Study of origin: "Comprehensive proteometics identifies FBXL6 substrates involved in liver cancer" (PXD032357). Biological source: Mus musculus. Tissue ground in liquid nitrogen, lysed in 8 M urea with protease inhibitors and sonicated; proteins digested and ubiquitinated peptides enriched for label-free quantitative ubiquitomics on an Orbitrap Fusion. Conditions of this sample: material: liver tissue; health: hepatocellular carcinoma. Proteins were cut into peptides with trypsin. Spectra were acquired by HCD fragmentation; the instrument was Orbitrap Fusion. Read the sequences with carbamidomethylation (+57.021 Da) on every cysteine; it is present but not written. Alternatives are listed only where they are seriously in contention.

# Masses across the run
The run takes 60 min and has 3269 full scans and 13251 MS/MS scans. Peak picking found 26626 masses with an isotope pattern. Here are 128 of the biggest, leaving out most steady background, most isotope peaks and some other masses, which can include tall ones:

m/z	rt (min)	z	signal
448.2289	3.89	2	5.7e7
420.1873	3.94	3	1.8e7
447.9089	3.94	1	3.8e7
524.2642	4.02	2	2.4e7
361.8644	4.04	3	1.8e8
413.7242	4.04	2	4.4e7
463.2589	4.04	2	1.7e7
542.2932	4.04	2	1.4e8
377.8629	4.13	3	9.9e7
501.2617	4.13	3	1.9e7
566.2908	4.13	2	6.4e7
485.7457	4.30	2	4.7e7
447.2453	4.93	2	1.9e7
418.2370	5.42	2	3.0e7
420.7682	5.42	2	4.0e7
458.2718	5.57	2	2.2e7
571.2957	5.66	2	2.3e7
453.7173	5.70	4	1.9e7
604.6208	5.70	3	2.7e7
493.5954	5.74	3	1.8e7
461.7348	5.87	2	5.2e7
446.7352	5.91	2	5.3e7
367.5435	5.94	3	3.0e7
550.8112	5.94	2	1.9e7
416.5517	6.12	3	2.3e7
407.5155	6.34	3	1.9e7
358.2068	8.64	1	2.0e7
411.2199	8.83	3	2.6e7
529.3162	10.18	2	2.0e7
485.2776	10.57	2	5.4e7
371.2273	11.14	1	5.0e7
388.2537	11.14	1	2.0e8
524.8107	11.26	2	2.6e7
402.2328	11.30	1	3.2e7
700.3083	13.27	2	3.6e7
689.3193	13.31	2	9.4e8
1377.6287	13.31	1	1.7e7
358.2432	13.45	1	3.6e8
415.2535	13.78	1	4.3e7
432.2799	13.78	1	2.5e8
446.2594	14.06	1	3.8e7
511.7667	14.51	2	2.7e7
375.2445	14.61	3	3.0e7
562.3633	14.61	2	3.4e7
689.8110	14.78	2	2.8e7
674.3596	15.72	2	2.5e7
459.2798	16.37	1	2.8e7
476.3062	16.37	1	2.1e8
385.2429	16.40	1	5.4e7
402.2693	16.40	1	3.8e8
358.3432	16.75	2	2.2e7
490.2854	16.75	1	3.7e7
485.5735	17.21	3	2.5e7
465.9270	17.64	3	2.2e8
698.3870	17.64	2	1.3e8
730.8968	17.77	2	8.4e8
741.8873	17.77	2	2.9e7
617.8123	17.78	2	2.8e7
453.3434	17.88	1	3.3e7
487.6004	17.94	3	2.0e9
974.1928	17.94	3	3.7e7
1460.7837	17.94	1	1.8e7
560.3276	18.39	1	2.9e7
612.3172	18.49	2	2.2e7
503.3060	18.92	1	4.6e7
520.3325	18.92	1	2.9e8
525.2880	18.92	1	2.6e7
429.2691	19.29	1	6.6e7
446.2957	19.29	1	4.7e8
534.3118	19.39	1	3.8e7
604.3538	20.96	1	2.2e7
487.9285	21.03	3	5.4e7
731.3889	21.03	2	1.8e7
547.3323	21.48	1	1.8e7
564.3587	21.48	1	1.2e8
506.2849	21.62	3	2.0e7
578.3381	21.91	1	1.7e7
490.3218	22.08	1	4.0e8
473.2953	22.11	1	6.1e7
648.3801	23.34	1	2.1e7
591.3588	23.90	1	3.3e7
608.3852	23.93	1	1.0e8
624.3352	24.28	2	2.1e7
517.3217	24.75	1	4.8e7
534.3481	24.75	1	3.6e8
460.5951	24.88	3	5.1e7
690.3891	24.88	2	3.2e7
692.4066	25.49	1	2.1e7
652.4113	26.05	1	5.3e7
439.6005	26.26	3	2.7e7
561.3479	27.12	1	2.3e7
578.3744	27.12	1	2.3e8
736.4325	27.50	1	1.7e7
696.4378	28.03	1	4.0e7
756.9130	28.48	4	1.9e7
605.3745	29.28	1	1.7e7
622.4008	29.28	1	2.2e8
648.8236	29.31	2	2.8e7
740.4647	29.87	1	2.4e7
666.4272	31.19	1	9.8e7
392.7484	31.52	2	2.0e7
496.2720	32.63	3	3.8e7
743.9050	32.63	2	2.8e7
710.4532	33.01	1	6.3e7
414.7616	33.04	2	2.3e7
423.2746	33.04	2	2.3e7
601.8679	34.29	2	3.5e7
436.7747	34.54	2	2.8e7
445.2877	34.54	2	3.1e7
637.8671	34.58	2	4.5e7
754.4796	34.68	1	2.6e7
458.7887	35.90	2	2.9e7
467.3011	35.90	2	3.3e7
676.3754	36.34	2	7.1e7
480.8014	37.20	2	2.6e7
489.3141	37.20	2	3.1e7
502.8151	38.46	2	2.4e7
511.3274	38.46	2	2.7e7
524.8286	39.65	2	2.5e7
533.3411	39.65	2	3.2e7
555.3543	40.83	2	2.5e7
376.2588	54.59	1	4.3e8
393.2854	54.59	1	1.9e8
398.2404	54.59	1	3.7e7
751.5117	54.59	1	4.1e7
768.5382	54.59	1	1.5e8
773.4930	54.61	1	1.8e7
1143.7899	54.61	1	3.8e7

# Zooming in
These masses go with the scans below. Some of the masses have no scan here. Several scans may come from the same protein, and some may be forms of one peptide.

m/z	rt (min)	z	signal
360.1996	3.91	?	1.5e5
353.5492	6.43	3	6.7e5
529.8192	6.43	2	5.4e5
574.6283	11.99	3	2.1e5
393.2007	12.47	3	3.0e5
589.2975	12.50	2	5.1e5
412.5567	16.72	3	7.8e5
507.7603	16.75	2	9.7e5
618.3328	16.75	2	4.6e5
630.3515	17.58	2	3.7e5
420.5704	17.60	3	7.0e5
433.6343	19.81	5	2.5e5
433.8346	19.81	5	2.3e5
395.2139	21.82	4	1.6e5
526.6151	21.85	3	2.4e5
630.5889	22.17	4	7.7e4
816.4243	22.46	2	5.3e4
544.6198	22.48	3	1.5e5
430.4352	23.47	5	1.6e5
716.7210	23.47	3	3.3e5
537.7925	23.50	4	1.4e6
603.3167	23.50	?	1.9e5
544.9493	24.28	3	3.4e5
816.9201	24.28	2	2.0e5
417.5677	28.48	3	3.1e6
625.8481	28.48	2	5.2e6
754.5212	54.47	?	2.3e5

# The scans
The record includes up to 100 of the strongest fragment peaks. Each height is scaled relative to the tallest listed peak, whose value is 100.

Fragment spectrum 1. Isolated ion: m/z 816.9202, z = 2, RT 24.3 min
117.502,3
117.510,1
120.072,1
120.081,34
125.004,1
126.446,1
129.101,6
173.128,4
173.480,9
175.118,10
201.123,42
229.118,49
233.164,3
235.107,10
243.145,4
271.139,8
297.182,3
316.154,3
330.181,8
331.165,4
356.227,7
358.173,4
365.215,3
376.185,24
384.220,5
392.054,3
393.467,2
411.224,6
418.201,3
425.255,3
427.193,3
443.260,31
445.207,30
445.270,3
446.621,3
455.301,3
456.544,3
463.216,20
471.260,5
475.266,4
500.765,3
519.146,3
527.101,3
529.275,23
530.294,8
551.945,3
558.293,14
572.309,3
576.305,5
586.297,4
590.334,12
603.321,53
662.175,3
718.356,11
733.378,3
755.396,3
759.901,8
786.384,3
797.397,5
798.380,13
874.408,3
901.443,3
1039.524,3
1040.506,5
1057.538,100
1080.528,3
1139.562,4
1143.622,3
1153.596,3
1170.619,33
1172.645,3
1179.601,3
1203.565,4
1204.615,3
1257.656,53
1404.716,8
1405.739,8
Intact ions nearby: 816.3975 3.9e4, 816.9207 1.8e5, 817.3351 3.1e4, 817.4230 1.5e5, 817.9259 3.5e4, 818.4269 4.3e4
Suggested sequence: DLFSLK(+114.04)PDQSNVR
Confidence in the match: secure
Fragment matches: immonium F = 120.081 | y1 = 175.118 | a2 = 201.123 | b2 = 229.118 | internal FS = 235.107 | internal LK(+114.04) = 356.227 | b3-H2O = 358.173 | b3 = 376.185 | internal SLK(+114.04) = 443.260 | b4-H2O = 445.207 | b4 = 463.216 | y4 = 475.266 | y8^2 = 529.275 | b5-H2O = 558.293 | b5 = 576.305 | y5-NH3 = 586.297 | internal FSLK(+114.04) = 590.334 | y5 = 603.321 | y6 = 718.356 | y7-H2O = 797.397 | y7-NH3 = 798.380 | y8-H2O = 1039.524 | y8-NH3 = 1040.506 | y8 = 1057.538 | y9-NH3 = 1153.596 | y9 = 1170.619 | y10 = 1257.656 | y11 = 1404.716

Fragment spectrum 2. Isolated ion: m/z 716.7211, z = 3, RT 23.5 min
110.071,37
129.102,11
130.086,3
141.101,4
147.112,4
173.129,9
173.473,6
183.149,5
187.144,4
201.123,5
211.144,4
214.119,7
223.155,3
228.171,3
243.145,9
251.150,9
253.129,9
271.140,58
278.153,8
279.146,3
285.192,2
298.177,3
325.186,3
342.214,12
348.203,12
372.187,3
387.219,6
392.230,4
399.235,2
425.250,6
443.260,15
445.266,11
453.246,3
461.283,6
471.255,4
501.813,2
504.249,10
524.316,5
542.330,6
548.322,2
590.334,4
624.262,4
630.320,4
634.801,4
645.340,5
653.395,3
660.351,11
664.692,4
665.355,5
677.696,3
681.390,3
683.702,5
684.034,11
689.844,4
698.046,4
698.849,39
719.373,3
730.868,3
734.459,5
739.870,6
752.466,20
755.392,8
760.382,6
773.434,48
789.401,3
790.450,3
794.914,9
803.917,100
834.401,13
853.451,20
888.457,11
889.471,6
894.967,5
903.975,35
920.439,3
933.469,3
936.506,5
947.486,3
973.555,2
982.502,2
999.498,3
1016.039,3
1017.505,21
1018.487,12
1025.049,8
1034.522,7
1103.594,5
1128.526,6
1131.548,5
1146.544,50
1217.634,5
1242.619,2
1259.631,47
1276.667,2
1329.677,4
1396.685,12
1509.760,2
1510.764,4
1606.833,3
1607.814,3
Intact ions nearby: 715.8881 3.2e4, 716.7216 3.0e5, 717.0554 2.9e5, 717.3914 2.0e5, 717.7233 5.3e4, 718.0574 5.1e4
Suggested sequence: VK(+114.04)TVPLHLEEDIRPEMK
Confidence in the match: secure
Fragment matches: immonium H = 110.071 | y1-H2O = 129.102 | y1-NH3 = 130.086 | y1 = 147.112 | internal TV-CO = 173.129 | internal PL-CO = 183.149 | internal TV = 201.123 | internal PL = 211.144 | internal LH-CO = 223.155 | internal LH = 251.150 | y2 = 278.153 | internal TVP = 298.177 | b2-NH3 = 325.186 | b2 = 342.214 | internal PLH = 348.203 | y6^2 = 387.219 | b3-H2O = 425.250 | b3 = 443.260 | b7^2 = 445.266 | b8^2 = 501.813 | y4 = 504.249 | b4-H2O = 524.316 | b4 = 542.330 | internal PLHLE = 590.334 | y10^2 = 630.320 | y5 = 660.351 | y16^3 = 683.702 | y16^3+i = 684.034 | y11-H2O^2 = 689.844 | y11^2 = 698.849 | internal PLHLEE = 719.373 | b6-H2O = 734.459 | b6 = 752.466 | y12^2 = 755.392 | y6 = 773.434 | y13-H2O^2 = 794.914 | y13^2 = 803.917 | y14^2 = 853.451 | y7 = 888.457 | y15-H2O^2 = 894.967 | y15^2 = 903.975 | y8-H2O = 999.498 | y16-H2O^2 = 1016.039 | y8 = 1017.505 | y16^2 = 1025.049 | y9-H2O = 1128.526 | y9 = 1146.544 | y10 = 1259.631 | y11 = 1396.685 | y12 = 1509.760 | y12+i = 1510.764 | y13 = 1606.833

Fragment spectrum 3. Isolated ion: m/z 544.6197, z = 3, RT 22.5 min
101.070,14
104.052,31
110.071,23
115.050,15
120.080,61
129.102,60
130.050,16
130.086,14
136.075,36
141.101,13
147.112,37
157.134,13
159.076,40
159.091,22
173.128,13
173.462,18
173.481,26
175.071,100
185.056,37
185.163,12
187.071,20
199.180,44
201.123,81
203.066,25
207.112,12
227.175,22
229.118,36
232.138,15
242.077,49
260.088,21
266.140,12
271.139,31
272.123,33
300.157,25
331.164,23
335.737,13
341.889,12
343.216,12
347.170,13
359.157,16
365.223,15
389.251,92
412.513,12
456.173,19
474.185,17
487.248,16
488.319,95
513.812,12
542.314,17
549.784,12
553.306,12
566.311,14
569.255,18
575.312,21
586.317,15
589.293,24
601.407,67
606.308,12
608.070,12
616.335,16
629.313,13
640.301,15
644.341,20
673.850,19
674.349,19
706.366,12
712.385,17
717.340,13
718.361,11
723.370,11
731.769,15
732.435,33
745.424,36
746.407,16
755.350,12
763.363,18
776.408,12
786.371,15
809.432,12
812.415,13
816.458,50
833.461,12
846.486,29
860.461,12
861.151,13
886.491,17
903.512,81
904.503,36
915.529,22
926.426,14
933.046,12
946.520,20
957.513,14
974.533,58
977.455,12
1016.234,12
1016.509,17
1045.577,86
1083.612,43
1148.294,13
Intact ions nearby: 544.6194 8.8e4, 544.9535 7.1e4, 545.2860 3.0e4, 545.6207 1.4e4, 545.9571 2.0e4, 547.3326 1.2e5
Suggested sequence: DSGVDIAAGNMLVK(+114.04)K
Confidence in the match: secure
Fragment matches: immonium M = 104.052 | y1-H2O = 129.102 | y1-NH3 = 130.086 | y1 = 147.112 | a2 = 175.071 | b2-H2O = 185.056 | b2 = 203.066 | b3-H2O = 242.077 | b3 = 260.088 | internal GVD = 272.123 | internal DIA = 300.157 | a4 = 331.164 | b4 = 359.157 | y2 = 389.251 | b5-H2O = 456.173 | b5 = 474.185 | y3 = 488.319 | b6-H2O = 569.255 | y4 = 601.407 | b7-H2O = 640.301 | y5 = 732.435 | b9 = 786.371 | y6 = 846.486 | y7-NH3 = 886.491 | y7 = 903.512 | y8-NH3 = 957.513 | y8 = 974.533 | y9 = 1045.577

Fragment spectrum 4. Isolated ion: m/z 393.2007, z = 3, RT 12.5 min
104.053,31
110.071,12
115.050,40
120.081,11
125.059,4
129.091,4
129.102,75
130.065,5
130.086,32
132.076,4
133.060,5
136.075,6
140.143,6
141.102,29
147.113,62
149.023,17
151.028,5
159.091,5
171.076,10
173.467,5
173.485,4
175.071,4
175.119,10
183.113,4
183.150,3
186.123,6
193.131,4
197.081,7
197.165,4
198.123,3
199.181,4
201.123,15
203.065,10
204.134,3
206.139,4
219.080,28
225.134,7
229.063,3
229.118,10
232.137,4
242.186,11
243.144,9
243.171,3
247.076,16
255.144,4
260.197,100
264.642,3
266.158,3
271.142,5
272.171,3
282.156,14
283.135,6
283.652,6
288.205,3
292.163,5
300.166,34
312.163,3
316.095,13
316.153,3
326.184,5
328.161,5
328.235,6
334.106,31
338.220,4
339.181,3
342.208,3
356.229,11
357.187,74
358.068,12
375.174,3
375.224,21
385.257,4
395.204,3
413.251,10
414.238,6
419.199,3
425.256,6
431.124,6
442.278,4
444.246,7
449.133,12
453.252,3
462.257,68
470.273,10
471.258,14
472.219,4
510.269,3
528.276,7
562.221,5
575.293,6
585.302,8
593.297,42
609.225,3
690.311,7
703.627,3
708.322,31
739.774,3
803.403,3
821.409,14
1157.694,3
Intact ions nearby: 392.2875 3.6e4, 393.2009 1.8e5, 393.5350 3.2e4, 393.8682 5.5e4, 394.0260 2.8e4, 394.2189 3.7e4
Suggested sequence: GGK(+114.04)LDMSDLK
Confidence in the match: secure
Fragment matches: immonium M = 104.053 | b2 = 115.050 | y1-H2O = 129.102 | y1-NH3 = 130.086 | y1 = 147.113 | internal SD-CO = 175.071 | internal LD-CO = 201.123 | internal SD = 203.065 | internal MS = 219.080 | internal LD = 229.118 | y2-H2O = 242.186 | y2-NH3 = 243.171 | internal DM = 247.076 | y2 = 260.197 | internal GK(+114.04)-CO = 272.171 | internal GK(+114.04) = 300.166 | internal DMS-H2O = 316.095 | internal SDL = 316.153 | internal K(+114.04)L-CO = 328.235 | internal DMS = 334.106 | b3-H2O = 339.181 | internal K(+114.04)L = 356.229 | b3 = 357.187 | y3 = 375.224 | internal GK(+114.04)L = 413.251 | a4 = 442.278 | y4-H2O = 444.246 | internal DMSD = 449.133 | y4 = 462.257 | b4 = 470.273 | internal K(+114.04)LD = 471.258 | internal GK(+114.04)LD = 528.276 | y5-H2O = 575.293 | b5 = 585.302 | y5 = 593.297 | y6-H2O = 690.311 | y6 = 708.322 | y7-H2O = 803.403 | y7 = 821.409

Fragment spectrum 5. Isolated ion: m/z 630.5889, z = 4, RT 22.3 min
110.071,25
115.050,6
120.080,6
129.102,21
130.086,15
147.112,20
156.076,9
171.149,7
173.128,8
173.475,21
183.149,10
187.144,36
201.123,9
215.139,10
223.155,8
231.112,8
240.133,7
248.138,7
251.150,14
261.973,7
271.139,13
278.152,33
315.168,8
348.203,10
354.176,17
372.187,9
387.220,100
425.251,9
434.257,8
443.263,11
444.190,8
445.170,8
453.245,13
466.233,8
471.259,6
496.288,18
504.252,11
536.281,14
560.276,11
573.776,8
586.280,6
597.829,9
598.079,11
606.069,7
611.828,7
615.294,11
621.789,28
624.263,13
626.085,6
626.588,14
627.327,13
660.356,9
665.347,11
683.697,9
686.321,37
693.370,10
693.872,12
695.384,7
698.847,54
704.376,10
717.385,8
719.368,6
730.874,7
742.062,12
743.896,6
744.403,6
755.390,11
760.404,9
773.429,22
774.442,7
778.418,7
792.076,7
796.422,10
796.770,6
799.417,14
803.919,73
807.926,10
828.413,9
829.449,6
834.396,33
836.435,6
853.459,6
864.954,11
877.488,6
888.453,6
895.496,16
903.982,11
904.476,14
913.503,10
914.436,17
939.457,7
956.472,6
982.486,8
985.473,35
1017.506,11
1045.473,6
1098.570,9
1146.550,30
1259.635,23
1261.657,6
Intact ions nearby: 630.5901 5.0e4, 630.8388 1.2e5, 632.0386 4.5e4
Compared with scan 2, this peptide measures about 371.19 Da heavier. Recurring here: scan 2's y9, y10, y11^2, y12^2, y13^2, y14^2, y15^2 and y16^3. Moved by the same mass: that scan's b4 to 913.503 (b6 here).
Suggested sequence: EK(+114.04)VK(+114.04)TVPLHLEEDIRPEMK
Confidence in the match: probable
Fragment matches: immonium H = 110.071 | y1-H2O = 129.102 | y1-NH3 = 130.086 | y1 = 147.112 | internal TV-CO = 173.128 | internal TV = 201.123 | internal LH-CO = 223.155 | internal LH = 251.150 | y2 = 278.152 | internal PLH = 348.203 | b2-H2O = 354.176 | b2 = 372.187 | y6^2 = 387.220 | a3 = 443.263 | b3-H2O = 453.245 | y11^3 = 466.233 | b3 = 471.259 | internal IRPE = 496.288 | y4 = 504.252 | y13^3 = 536.281 | y9^2 = 573.776 | parent-H2O^4 = 626.085 | y5 = 660.356 | y16^3 = 683.697 | b4-H2O = 695.384 | y11^2 = 698.847 | internal PLHLEE = 719.368 | y12^2 = 755.390 | y6 = 773.429 | b5-H2O = 796.422 | y13^2 = 803.919 | b12-NH3^2 = 807.926 | y14^2 = 853.459 | b13-H2O^2 = 864.954 | y7 = 888.453 | b6-H2O = 895.496 | y15^2 = 903.982 | y15^2+i = 904.476 | b6 = 913.503 | y8 = 1017.506 | y9 = 1146.550 | y10 = 1259.635

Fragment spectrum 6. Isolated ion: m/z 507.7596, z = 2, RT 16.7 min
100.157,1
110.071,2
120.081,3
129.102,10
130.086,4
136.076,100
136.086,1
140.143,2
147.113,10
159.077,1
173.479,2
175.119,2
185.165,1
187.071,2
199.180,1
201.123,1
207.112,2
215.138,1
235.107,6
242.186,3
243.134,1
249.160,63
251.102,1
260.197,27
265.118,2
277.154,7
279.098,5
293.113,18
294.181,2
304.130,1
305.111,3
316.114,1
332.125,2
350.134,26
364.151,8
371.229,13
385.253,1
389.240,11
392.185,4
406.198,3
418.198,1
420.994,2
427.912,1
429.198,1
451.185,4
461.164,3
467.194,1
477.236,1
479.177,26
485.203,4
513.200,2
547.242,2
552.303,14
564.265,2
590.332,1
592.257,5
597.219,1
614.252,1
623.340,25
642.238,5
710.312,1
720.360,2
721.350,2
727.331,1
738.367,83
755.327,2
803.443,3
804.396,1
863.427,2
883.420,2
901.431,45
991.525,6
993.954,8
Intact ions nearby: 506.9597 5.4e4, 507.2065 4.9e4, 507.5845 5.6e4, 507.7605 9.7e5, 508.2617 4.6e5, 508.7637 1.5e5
Suggested sequence: LYDAYELK
Confidence in the match: secure
Fragment matches: y1-H2O = 129.102 | y1-NH3 = 130.086 | immonium Y = 136.076 | y1 = 147.113 | internal DA-CO = 159.077 | internal DA = 187.071 | internal AY-CO = 207.112 | internal EL-CO = 215.138 | internal AY = 235.107 | y2-H2O = 242.186 | internal EL = 243.134 | a2 = 249.160 | internal YD-CO = 251.102 | y2 = 260.197 | internal YE-CO = 265.118 | b2 = 277.154 | internal YD = 279.098 | internal YE = 293.113 | internal YDA = 350.134 | internal AYE = 364.151 | y3-H2O = 371.229 | y3 = 389.240 | b3 = 392.185 | internal YEL = 406.198 | internal AYEL = 477.236 | internal DAYE = 479.177 | internal YDAY = 513.200 | y4 = 552.303 | y5 = 623.340 | y6-H2O = 720.360 | a6 = 727.331 | y6 = 738.367 | b6 = 755.327 | y7-H2O = 883.420 | y7 = 901.431

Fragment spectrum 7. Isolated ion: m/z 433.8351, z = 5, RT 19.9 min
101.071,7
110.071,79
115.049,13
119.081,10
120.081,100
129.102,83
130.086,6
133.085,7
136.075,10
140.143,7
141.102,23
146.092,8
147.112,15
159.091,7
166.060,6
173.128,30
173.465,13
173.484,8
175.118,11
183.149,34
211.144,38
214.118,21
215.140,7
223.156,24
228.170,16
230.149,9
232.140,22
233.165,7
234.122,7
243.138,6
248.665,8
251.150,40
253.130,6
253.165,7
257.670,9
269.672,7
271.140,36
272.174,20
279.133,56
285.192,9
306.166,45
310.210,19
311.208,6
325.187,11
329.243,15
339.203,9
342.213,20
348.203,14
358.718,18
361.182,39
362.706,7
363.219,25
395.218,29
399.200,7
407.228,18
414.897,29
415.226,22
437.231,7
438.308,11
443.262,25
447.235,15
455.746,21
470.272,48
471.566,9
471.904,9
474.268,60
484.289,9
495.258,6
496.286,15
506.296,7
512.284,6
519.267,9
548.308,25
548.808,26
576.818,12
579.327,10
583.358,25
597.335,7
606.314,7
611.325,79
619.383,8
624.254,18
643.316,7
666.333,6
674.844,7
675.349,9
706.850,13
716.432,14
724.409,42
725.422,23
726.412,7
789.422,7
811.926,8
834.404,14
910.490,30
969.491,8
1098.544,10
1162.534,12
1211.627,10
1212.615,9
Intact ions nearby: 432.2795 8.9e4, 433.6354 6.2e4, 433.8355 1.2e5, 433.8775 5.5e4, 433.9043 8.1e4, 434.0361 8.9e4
Suggested sequence: VK(+114.04)TVPLHLEEDIRPEM(+15.99)K isolated at M+1
Confidence in the match: uncertain
Fragment matches: immonium H = 110.071 | y1-H2O = 129.102 | y1-NH3 = 130.086 | y1 = 147.112 | y2-CH4SO = 230.149 | b2-NH3 = 325.187 | b2 = 342.213 | y6-CH4SO^2 = 363.219 | y6^2 = 395.218 | b3 = 443.262 | y11^3 = 471.566 | y11^3+i = 471.904 | y11-CH4SO^2 = 674.844 | y11-CH4SO^2+i = 675.349 | y11^2 = 706.850 | y6 = 789.422 | y13^2 = 811.926 | y9-CH4SO = 1098.544 | y9 = 1162.534 | y10-CH4SO = 1211.627

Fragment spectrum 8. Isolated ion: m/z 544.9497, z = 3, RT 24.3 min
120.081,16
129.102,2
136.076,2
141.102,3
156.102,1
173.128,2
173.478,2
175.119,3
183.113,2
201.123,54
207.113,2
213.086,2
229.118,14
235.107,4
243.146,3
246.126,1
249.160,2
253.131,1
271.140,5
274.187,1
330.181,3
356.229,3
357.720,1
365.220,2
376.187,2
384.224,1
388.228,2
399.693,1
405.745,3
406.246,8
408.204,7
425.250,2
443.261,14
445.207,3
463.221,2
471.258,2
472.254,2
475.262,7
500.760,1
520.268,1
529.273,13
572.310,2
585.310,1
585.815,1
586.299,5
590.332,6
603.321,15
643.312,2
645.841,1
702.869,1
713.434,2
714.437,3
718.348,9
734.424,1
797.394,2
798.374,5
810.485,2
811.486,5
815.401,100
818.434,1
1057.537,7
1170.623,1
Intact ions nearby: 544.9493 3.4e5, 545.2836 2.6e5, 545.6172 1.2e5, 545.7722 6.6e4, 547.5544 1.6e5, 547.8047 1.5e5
The same neutral mass as scan 1, in a different charge state and at about the same time. The peaks in common include that scan's b4, y1, y4, y5, y6, y8, y8^2 and y9.
Suggested sequence: DLFSLK(+114.04)PDQSNVR
Confidence in the match: secure
Fragment matches: immonium F = 120.081 | y1 = 175.119 | a2 = 201.123 | internal FS-CO = 207.113 | internal PD = 213.086 | b2 = 229.118 | internal FS = 235.107 | y2 = 274.187 | internal LK(+114.04) = 356.229 | b3 = 376.187 | y3 = 388.228 | y7-NH3^2 = 399.693 | y7^2 = 408.204 | internal SLK(+114.04)-H2O = 425.250 | internal SLK(+114.04) = 443.261 | b4-H2O = 445.207 | b4 = 463.221 | y4 = 475.262 | y8-H2O^2 = 520.268 | y8^2 = 529.273 | y5-H2O = 585.310 | y9^2 = 585.815 | y5-NH3 = 586.299 | internal FSLK(+114.04) = 590.332 | y5 = 603.321 | y11^2 = 702.869 | y6 = 718.348 | y7-H2O = 797.394 | y7-NH3 = 798.374 | y7 = 815.401 | b6 = 818.434 | y8 = 1057.537 | y9 = 1170.623

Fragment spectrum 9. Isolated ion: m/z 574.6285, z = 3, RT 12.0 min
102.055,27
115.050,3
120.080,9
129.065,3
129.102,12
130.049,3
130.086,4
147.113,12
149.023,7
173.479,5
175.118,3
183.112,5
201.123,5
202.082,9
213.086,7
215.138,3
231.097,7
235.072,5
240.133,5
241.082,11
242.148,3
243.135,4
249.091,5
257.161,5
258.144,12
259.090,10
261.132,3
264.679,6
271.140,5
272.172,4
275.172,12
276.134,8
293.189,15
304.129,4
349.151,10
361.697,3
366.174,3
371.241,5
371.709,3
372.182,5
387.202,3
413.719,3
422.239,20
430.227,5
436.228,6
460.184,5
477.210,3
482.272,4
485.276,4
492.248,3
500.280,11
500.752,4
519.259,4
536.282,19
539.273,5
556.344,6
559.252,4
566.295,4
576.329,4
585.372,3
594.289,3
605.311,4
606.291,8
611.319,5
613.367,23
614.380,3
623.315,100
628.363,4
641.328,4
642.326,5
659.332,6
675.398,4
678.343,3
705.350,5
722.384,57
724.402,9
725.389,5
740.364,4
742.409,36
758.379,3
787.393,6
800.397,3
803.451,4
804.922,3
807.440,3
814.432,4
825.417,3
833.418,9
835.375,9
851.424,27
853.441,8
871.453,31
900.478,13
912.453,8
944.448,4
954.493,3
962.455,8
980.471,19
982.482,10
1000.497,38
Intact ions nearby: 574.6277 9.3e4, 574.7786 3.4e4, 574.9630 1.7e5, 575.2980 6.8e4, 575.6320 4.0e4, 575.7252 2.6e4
Suggested sequence: K(+114.04)KELEEEVSNFQK
Confidence in the match: uncertain
Next best: KK(+114.04)ELEEEVSNFQK - uncertain
Fragment matches under the best match: immonium E = 102.055 | immonium F = 120.080 | y1-H2O = 129.102 | y1-NH3 = 130.086 | y1 = 147.113 | internal SN = 202.082 | internal EL-CO = 215.138 | internal EE-CO = 231.097 | internal EE-H2O = 241.082 | internal EL = 243.135 | y2-H2O = 257.161 | y2-NH3 = 258.144 | internal EE = 259.090 | y2 = 275.172 | internal FQ = 276.134 | internal SNF = 349.151 | y6^2 = 361.697 | b2 = 371.241 | b5^2 = 371.709 | y3 = 422.239 | b6^2 = 436.228 | internal SNFQ = 477.210 | b3-H2O = 482.272 | b3 = 500.280 | b7^2 = 500.752 | y4-NH3 = 519.259 | y4 = 536.282 | a4 = 585.372 | y5-H2O = 605.311 | y5-NH3 = 606.291 | b4 = 613.367 | y5 = 623.315 | y6 = 722.384 | b5-H2O = 724.402 | b5-NH3 = 725.389 | y12^2 = 740.364 | b5 = 742.409 | y7-H2O = 833.418 | y7 = 851.424 | b6-H2O = 853.441 | b6 = 871.453 | y8-H2O = 962.455 | y8 = 980.471 | b7-H2O = 982.482 | b7 = 1000.497

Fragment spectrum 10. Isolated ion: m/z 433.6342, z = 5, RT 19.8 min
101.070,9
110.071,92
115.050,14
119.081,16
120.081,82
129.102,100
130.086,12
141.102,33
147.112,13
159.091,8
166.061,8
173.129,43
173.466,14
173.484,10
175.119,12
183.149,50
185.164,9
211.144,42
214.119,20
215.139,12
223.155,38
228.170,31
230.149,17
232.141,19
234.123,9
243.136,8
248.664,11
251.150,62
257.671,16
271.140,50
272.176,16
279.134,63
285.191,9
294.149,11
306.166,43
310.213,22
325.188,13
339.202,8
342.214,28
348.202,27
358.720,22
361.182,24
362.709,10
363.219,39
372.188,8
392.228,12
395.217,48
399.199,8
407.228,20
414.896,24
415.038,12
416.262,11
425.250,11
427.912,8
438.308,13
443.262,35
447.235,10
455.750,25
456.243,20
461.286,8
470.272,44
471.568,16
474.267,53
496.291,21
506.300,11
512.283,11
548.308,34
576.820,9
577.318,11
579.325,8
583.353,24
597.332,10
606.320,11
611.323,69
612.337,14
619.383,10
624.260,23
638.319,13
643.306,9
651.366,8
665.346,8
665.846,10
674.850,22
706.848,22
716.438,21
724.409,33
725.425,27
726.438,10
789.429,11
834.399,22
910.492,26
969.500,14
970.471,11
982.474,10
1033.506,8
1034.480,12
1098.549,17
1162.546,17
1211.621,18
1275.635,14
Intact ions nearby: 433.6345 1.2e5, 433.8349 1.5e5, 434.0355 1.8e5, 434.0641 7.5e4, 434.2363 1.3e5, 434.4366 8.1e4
Against scan 2, this peptide measures about 15.99 Da heavier. Shared peaks include scan 2's b2, b3 and y1. Shifted by that mass, divided by the ion's charge: that scan's y2 to 294.149, y6 to 789.429, y6^2 to 395.217, y8 to 1033.506, y9 to 1162.546.
Suggested sequence: VK(+114.04)TVPLHLEEDIRPEM(+15.99)K
Confidence in the match: secure
Fragment matches: immonium H = 110.071 | y1-H2O = 129.102 | y1-NH3 = 130.086 | y1 = 147.112 | y2-CH4SO = 230.149 | y2 = 294.149 | b2-NH3 = 325.188 | b2 = 342.214 | y6-CH4SO^2 = 363.219 | y6^2 = 395.217 | b3-H2O = 425.250 | b3 = 443.262 | y4-CH4SO = 456.243 | y11^3 = 471.568 | y10-CH4SO^2 = 606.320 | y10^2 = 638.319 | y11-CH4SO^2 = 674.850 | y11^2 = 706.848 | y6 = 789.429 | y8-CH4SO = 969.500 | y8 = 1033.506 | y9-CH4SO = 1098.549 | y9 = 1162.546 | y10-CH4SO = 1211.621 | y10 = 1275.635

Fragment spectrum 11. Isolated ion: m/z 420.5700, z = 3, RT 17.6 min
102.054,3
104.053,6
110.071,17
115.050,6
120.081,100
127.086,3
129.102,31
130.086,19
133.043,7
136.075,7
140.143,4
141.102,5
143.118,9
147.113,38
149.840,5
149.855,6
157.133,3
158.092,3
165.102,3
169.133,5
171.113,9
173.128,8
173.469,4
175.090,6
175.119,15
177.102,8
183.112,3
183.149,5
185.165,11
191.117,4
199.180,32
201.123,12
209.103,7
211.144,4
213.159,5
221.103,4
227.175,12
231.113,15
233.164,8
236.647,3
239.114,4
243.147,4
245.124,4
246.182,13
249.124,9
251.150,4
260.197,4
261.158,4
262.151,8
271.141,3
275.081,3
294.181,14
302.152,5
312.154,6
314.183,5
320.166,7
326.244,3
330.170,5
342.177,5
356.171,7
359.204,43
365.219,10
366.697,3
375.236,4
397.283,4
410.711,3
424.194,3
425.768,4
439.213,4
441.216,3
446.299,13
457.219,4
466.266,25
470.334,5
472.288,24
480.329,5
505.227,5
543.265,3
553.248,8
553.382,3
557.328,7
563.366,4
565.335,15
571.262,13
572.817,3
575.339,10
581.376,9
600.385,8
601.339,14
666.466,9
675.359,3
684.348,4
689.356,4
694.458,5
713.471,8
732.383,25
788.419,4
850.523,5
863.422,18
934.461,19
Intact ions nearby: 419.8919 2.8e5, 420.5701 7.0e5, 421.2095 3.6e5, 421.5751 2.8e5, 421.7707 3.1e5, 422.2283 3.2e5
Suggested sequence: LIVAMMK(+114.04)PSR
Confidence in the match: secure
Fragment matches: immonium M = 104.053 | y1-NH3 = 158.092 | y1 = 175.119 | a2 = 199.180 | b2 = 227.175 | y2-NH3 = 245.124 | y2 = 262.151 | internal VAM = 302.152 | b3 = 326.244 | y3-NH3 = 342.177 | y3 = 359.204 | y5^2 = 366.697 | b4 = 397.283 | internal MMK(+114.04) = 505.227 | y4 = 601.339 | y5 = 732.383 | y6 = 863.422 | y7 = 934.461
Looks chimeric with: FAHTNIESLVK (3+), giving y1 = 147.113 | y2 = 246.182 | b3 = 356.171 | y4 = 446.299 | b4 = 457.219 | b5 = 571.262 | y5 = 575.339 | b6 = 684.348

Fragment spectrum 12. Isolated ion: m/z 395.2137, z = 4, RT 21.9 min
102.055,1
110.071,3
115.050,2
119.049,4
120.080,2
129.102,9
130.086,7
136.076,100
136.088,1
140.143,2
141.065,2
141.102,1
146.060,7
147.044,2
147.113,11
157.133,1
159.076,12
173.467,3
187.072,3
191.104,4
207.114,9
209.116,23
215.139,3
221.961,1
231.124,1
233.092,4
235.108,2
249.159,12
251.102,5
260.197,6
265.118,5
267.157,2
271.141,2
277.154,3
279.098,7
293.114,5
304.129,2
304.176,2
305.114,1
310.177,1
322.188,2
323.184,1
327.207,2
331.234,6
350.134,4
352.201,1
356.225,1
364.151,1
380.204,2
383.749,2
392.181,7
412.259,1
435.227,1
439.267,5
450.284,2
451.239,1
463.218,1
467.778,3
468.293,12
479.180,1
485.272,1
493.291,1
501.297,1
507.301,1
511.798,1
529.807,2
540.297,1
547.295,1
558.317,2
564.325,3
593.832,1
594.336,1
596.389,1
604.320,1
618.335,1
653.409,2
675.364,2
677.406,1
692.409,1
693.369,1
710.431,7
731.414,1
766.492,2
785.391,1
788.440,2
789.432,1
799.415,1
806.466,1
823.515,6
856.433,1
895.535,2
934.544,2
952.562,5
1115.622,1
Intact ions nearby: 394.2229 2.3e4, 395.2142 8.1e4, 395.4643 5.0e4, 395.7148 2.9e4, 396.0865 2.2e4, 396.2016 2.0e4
Relative to scan 6, the neutral mass is about 563.32 Da heavier. Recurring here: scan 6's b2, b3, y1 and y2. Moved by the same mass: that scan's y3 to 952.562 (y7 here), y4 to 1115.622 (y8 here).
Suggested sequence: LYDAYELK(+114.04)HALK
Confidence in the match: secure
Fragment matches: immonium E = 102.055 | immonium H = 110.071 | y1-H2O = 129.102 | y1-NH3 = 130.086 | immonium Y = 136.076 | y1 = 147.113 | internal DA-CO = 159.076 | internal DA = 187.072 | internal AY-CO = 207.114 | internal AY = 235.108 | a2 = 249.159 | internal YD-CO = 251.102 | y2 = 260.197 | internal YE-CO = 265.118 | b2 = 277.154 | internal YD = 279.098 | internal YE = 293.114 | internal HAL = 322.188 | y3 = 331.234 | internal YDA = 350.134 | internal AYE = 364.151 | internal K(+114.04)H = 380.204 | b3 = 392.181 | y6^2 = 412.259 | a4 = 435.227 | y4-H2O = 450.284 | internal K(+114.04)HA = 451.239 | b4 = 463.218 | y7-H2O^2 = 467.778 | y4 = 468.293 | internal DAYE = 479.180 | internal ELK(+114.04) = 485.272 | internal LK(+114.04)H = 493.291 | y8^2 = 558.317 | internal LK(+114.04)HA = 564.325 | y9^2 = 593.832 | y9^2+i = 594.336 | y5 = 710.431 | y6 = 823.515 | y7-H2O = 934.544 | y7 = 952.562 | y8 = 1115.622

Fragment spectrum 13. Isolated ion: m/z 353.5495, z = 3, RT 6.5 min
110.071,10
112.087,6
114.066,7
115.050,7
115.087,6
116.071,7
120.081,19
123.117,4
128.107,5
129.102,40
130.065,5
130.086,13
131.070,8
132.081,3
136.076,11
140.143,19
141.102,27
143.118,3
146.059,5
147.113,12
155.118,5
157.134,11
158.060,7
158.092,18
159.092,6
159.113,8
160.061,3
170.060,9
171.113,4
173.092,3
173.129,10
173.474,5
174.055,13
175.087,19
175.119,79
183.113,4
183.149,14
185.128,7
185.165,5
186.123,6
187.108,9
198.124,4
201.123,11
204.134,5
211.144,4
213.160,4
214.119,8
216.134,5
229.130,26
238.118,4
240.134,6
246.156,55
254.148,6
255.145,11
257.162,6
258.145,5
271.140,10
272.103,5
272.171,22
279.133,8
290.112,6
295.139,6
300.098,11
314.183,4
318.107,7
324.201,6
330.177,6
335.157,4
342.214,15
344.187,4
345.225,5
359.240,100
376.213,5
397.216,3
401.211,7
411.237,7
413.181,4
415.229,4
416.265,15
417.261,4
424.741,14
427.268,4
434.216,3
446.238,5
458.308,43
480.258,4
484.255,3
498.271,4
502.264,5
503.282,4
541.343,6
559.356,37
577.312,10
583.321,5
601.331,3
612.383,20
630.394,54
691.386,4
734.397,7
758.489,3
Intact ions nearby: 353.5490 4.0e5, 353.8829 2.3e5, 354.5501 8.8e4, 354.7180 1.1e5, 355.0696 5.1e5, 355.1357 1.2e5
Suggested sequence: VSK(+114.04)ATVLAR
Confidence in the match: secure
Fragment matches: immonium R-NH3 = 112.087 | internal LA-CO = 157.134 | y1-NH3 = 158.092 | a2 = 159.113 | internal AT = 173.092 | internal TV-CO = 173.129 | y1 = 175.119 | internal TV-H2O = 183.113 | internal LA = 185.128 | internal VL-CO = 185.165 | b2 = 187.108 | internal TV = 201.123 | internal VL = 213.160 | y2-NH3 = 229.130 | y2 = 246.156 | internal K(+114.04)A = 314.183 | internal SK(+114.04) = 330.177 | y3-NH3 = 342.214 | y3 = 359.240 | internal K(+114.04)AT-H2O = 397.216 | internal SK(+114.04)A = 401.211 | b3-H2O = 411.237 | internal K(+114.04)AT = 415.229 | y4 = 458.308 | internal SK(+114.04)AT = 502.264 | y5-H2O = 541.343 | y5 = 559.356 | b5-H2O = 583.321 | b5 = 601.331 | y6-H2O = 612.383 | y6 = 630.394

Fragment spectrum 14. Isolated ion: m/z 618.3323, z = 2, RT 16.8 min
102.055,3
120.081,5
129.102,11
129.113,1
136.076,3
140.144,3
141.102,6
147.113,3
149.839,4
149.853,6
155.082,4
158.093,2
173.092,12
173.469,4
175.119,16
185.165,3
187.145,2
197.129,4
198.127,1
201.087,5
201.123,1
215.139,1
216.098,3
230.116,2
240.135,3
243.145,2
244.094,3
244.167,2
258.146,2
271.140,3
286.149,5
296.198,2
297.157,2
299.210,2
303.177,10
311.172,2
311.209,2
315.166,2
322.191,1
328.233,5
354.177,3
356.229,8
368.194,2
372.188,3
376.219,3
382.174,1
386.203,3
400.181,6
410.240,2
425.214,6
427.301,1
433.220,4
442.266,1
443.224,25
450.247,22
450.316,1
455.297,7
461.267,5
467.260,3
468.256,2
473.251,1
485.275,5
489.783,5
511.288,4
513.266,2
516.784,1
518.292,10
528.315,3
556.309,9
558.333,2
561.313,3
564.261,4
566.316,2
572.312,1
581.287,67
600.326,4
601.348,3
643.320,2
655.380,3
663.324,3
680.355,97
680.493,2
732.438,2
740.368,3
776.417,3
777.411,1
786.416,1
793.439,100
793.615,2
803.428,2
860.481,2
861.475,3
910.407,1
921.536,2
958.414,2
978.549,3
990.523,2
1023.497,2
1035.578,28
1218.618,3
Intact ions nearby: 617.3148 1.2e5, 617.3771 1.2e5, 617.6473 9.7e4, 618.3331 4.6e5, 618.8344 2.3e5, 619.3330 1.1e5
Suggested sequence: AEK(+114.04)LVMFQR
Confidence in the match: secure
Fragment matches: immonium E = 102.055 | immonium F = 120.081 | immonium R = 129.113 | y1-NH3 = 158.093 | a2 = 173.092 | y1 = 175.119 | b2 = 201.087 | y2-NH3 = 286.149 | y2 = 303.177 | internal K(+114.04)L-CO = 328.233 | internal EK(+114.04)-H2O = 354.177 | internal K(+114.04)L = 356.229 | internal EK(+114.04) = 372.188 | b3-H2O = 425.214 | y3-NH3 = 433.220 | b3 = 443.224 | y3 = 450.247 | internal K(+114.04)LV = 455.297 | internal EK(+114.04)L-H2O = 467.260 | internal EK(+114.04)L = 485.275 | y7^2 = 518.292 | a4 = 528.315 | b4 = 556.309 | y4-NH3 = 564.261 | y4 = 581.287 | b5 = 655.380 | y5-NH3 = 663.324 | y5 = 680.355 | y6-NH3 = 776.417 | b6 = 786.416 | y6 = 793.439 | y7 = 1035.578

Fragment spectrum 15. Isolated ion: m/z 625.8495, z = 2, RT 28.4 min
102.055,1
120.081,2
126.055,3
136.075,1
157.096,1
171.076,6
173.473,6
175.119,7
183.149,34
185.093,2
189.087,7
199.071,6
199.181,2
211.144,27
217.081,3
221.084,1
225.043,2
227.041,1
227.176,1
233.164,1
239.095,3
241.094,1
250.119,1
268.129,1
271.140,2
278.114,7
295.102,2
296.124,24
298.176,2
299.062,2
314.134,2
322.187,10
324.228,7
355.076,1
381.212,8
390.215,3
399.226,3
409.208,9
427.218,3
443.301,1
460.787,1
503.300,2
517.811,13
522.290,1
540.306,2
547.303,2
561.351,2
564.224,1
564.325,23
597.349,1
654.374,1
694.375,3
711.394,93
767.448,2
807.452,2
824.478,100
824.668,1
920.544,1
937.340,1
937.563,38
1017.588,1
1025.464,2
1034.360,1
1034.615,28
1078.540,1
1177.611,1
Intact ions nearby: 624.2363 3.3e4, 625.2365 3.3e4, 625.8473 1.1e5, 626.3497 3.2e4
Suggested sequence: ESPLLFK(+114.04)FR
Confidence in the match: secure
Fragment matches: a1 = 102.055 | immonium F = 120.081 | internal SP-CO = 157.096 | y1 = 175.119 | internal PL-CO = 183.149 | internal SP = 185.093 | a2 = 189.087 | b2-H2O = 199.071 | internal LL-CO = 199.181 | internal PL = 211.144 | b2 = 217.081 | internal LL = 227.176 | b3-H2O = 296.124 | internal SPL = 298.176 | b3 = 314.134 | y2 = 322.187 | internal PLL = 324.228 | internal FK(+114.04) = 390.215 | a4 = 399.226 | b4-H2O = 409.208 | b4 = 427.218 | internal LFK(+114.04) = 503.300 | y7^2 = 517.811 | b5-H2O = 522.290 | b5 = 540.306 | y3-NH3 = 547.303 | y3 = 564.325 | y4 = 711.394 | y5-NH3 = 807.452 | y5 = 824.478 | y6 = 937.563 | y7-NH3 = 1017.588 | y7 = 1034.615

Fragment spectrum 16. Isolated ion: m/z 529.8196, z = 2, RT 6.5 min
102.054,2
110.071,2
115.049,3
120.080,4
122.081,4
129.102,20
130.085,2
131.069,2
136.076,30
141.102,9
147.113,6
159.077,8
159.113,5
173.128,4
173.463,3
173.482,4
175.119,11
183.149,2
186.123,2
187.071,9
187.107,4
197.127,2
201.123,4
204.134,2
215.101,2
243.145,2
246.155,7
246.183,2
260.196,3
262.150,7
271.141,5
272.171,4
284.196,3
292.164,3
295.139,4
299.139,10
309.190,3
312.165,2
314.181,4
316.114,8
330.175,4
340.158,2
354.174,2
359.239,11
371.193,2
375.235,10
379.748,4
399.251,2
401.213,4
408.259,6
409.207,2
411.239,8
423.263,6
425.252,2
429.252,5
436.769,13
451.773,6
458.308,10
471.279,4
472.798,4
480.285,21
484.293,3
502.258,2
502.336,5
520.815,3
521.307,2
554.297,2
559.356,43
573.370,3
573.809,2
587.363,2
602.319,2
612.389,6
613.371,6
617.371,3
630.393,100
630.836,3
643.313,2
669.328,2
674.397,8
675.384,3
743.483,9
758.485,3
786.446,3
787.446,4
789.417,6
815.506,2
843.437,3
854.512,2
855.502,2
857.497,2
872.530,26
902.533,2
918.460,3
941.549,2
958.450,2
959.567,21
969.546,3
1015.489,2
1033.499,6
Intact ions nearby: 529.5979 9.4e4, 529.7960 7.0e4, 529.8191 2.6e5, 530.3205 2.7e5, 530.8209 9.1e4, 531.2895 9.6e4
The same neutral mass as scan 13, at another charge and at about the same time. The peaks in common include scan 13's b2, y1, y2, y3, y4, y5 and y6.
Suggested sequence: VSK(+114.04)ATVLAR
Confidence in the match: secure
Fragment matches: a2 = 159.113 | internal TV-CO = 173.128 | y1 = 175.119 | b2 = 187.107 | internal TV = 201.123 | y2 = 246.155 | internal VLA = 284.196 | b5-H2O^2 = 292.164 | internal SK(+114.04)-H2O = 312.165 | internal K(+114.04)A = 314.181 | internal SK(+114.04) = 330.175 | y3 = 359.239 | internal SK(+114.04)A = 401.213 | b3-H2O = 411.239 | y7^2 = 436.769 | y4 = 458.308 | y8-H2O^2 = 471.279 | y8^2 = 480.285 | parent-H2O^2 = 520.815 | parent-NH3^2 = 521.307 | y5 = 559.356 | y6-NH3 = 613.371 | y6 = 630.393 | y7-H2O = 854.512 | y7-NH3 = 855.502 | y7 = 872.530 | y8-H2O = 941.549 | y8 = 959.567

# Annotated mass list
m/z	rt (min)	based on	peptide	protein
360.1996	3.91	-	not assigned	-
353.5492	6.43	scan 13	VSK(+114.04)ATVLAR	Scd1 (or a close relative)
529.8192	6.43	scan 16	VSK(+114.04)ATVLAR	Scd1 (or a close relative)
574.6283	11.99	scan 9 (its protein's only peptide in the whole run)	K(+114.04)KELEEEVSNFQK (site uncertain)	Septin11 (rests on one peptide)
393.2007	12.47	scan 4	GGK(+114.04)LDMSDLK	Scd1 (or a close relative)
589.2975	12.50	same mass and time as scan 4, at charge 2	GGK(+114.04)LDMSDLK	Scd1 (or a close relative)
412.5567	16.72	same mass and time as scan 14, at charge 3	AEK(+114.04)LVMFQR	Scd1 (or a close relative)
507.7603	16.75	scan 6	LYDAYELK	Anxa5
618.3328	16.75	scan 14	AEK(+114.04)LVMFQR	Scd1 (or a close relative)
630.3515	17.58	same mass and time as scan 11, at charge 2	LIVAMMK(+114.04)PSR	Anxa5
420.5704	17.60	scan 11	LIVAMMK(+114.04)PSR	Anxa5
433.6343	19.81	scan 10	VK(+114.04)TVPLHLEEDIRPEM(+15.99)K	Scd1
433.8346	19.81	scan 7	VK(+114.04)TVPLHLEEDIRPEM(+15.99)K isolated at M+1 (uncertain)	Scd1, if the peptide is right
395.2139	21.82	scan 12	LYDAYELK(+114.04)HALK	Anxa5
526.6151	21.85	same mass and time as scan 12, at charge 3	LYDAYELK(+114.04)HALK	Anxa5
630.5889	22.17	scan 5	EK(+114.04)VK(+114.04)TVPLHLEEDIRPEMK	Scd1
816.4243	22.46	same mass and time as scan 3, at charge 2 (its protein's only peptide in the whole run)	DSGVDIAAGNMLVK(+114.04)K	Gart (rests on one peptide)
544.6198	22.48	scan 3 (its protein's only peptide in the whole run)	DSGVDIAAGNMLVK(+114.04)K	Gart (rests on one peptide)
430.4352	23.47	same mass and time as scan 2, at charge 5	VK(+114.04)TVPLHLEEDIRPEMK	Scd1
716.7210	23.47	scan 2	VK(+114.04)TVPLHLEEDIRPEMK	Scd1
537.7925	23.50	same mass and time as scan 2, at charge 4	VK(+114.04)TVPLHLEEDIRPEMK	Scd1
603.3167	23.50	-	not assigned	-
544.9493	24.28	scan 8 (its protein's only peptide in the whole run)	DLFSLK(+114.04)PDQSNVR	Slc12a7 (rests on one peptide)
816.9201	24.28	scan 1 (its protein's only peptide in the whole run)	DLFSLK(+114.04)PDQSNVR	Slc12a7 (rests on one peptide)
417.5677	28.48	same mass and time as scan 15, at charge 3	ESPLLFK(+114.04)FR	Msn
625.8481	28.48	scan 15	ESPLLFK(+114.04)FR	Msn
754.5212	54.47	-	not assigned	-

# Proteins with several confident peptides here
- Scans 2, 4, 5, 10, 13, 14 and 16: 5 peptides of Acyl-CoA desaturase 1 (Scd1, P13516). These scans cover residues 29-47, 193-211 and 335-343 of its 355 residues. 3 of the peptides could also come from a close relative. Scan 7 may belong here too.
- Scans 6, 11 and 12: 3 peptides of Annexin A5 (Anxa5, P48036). These scans cover residues 78-99 of its 319 residues.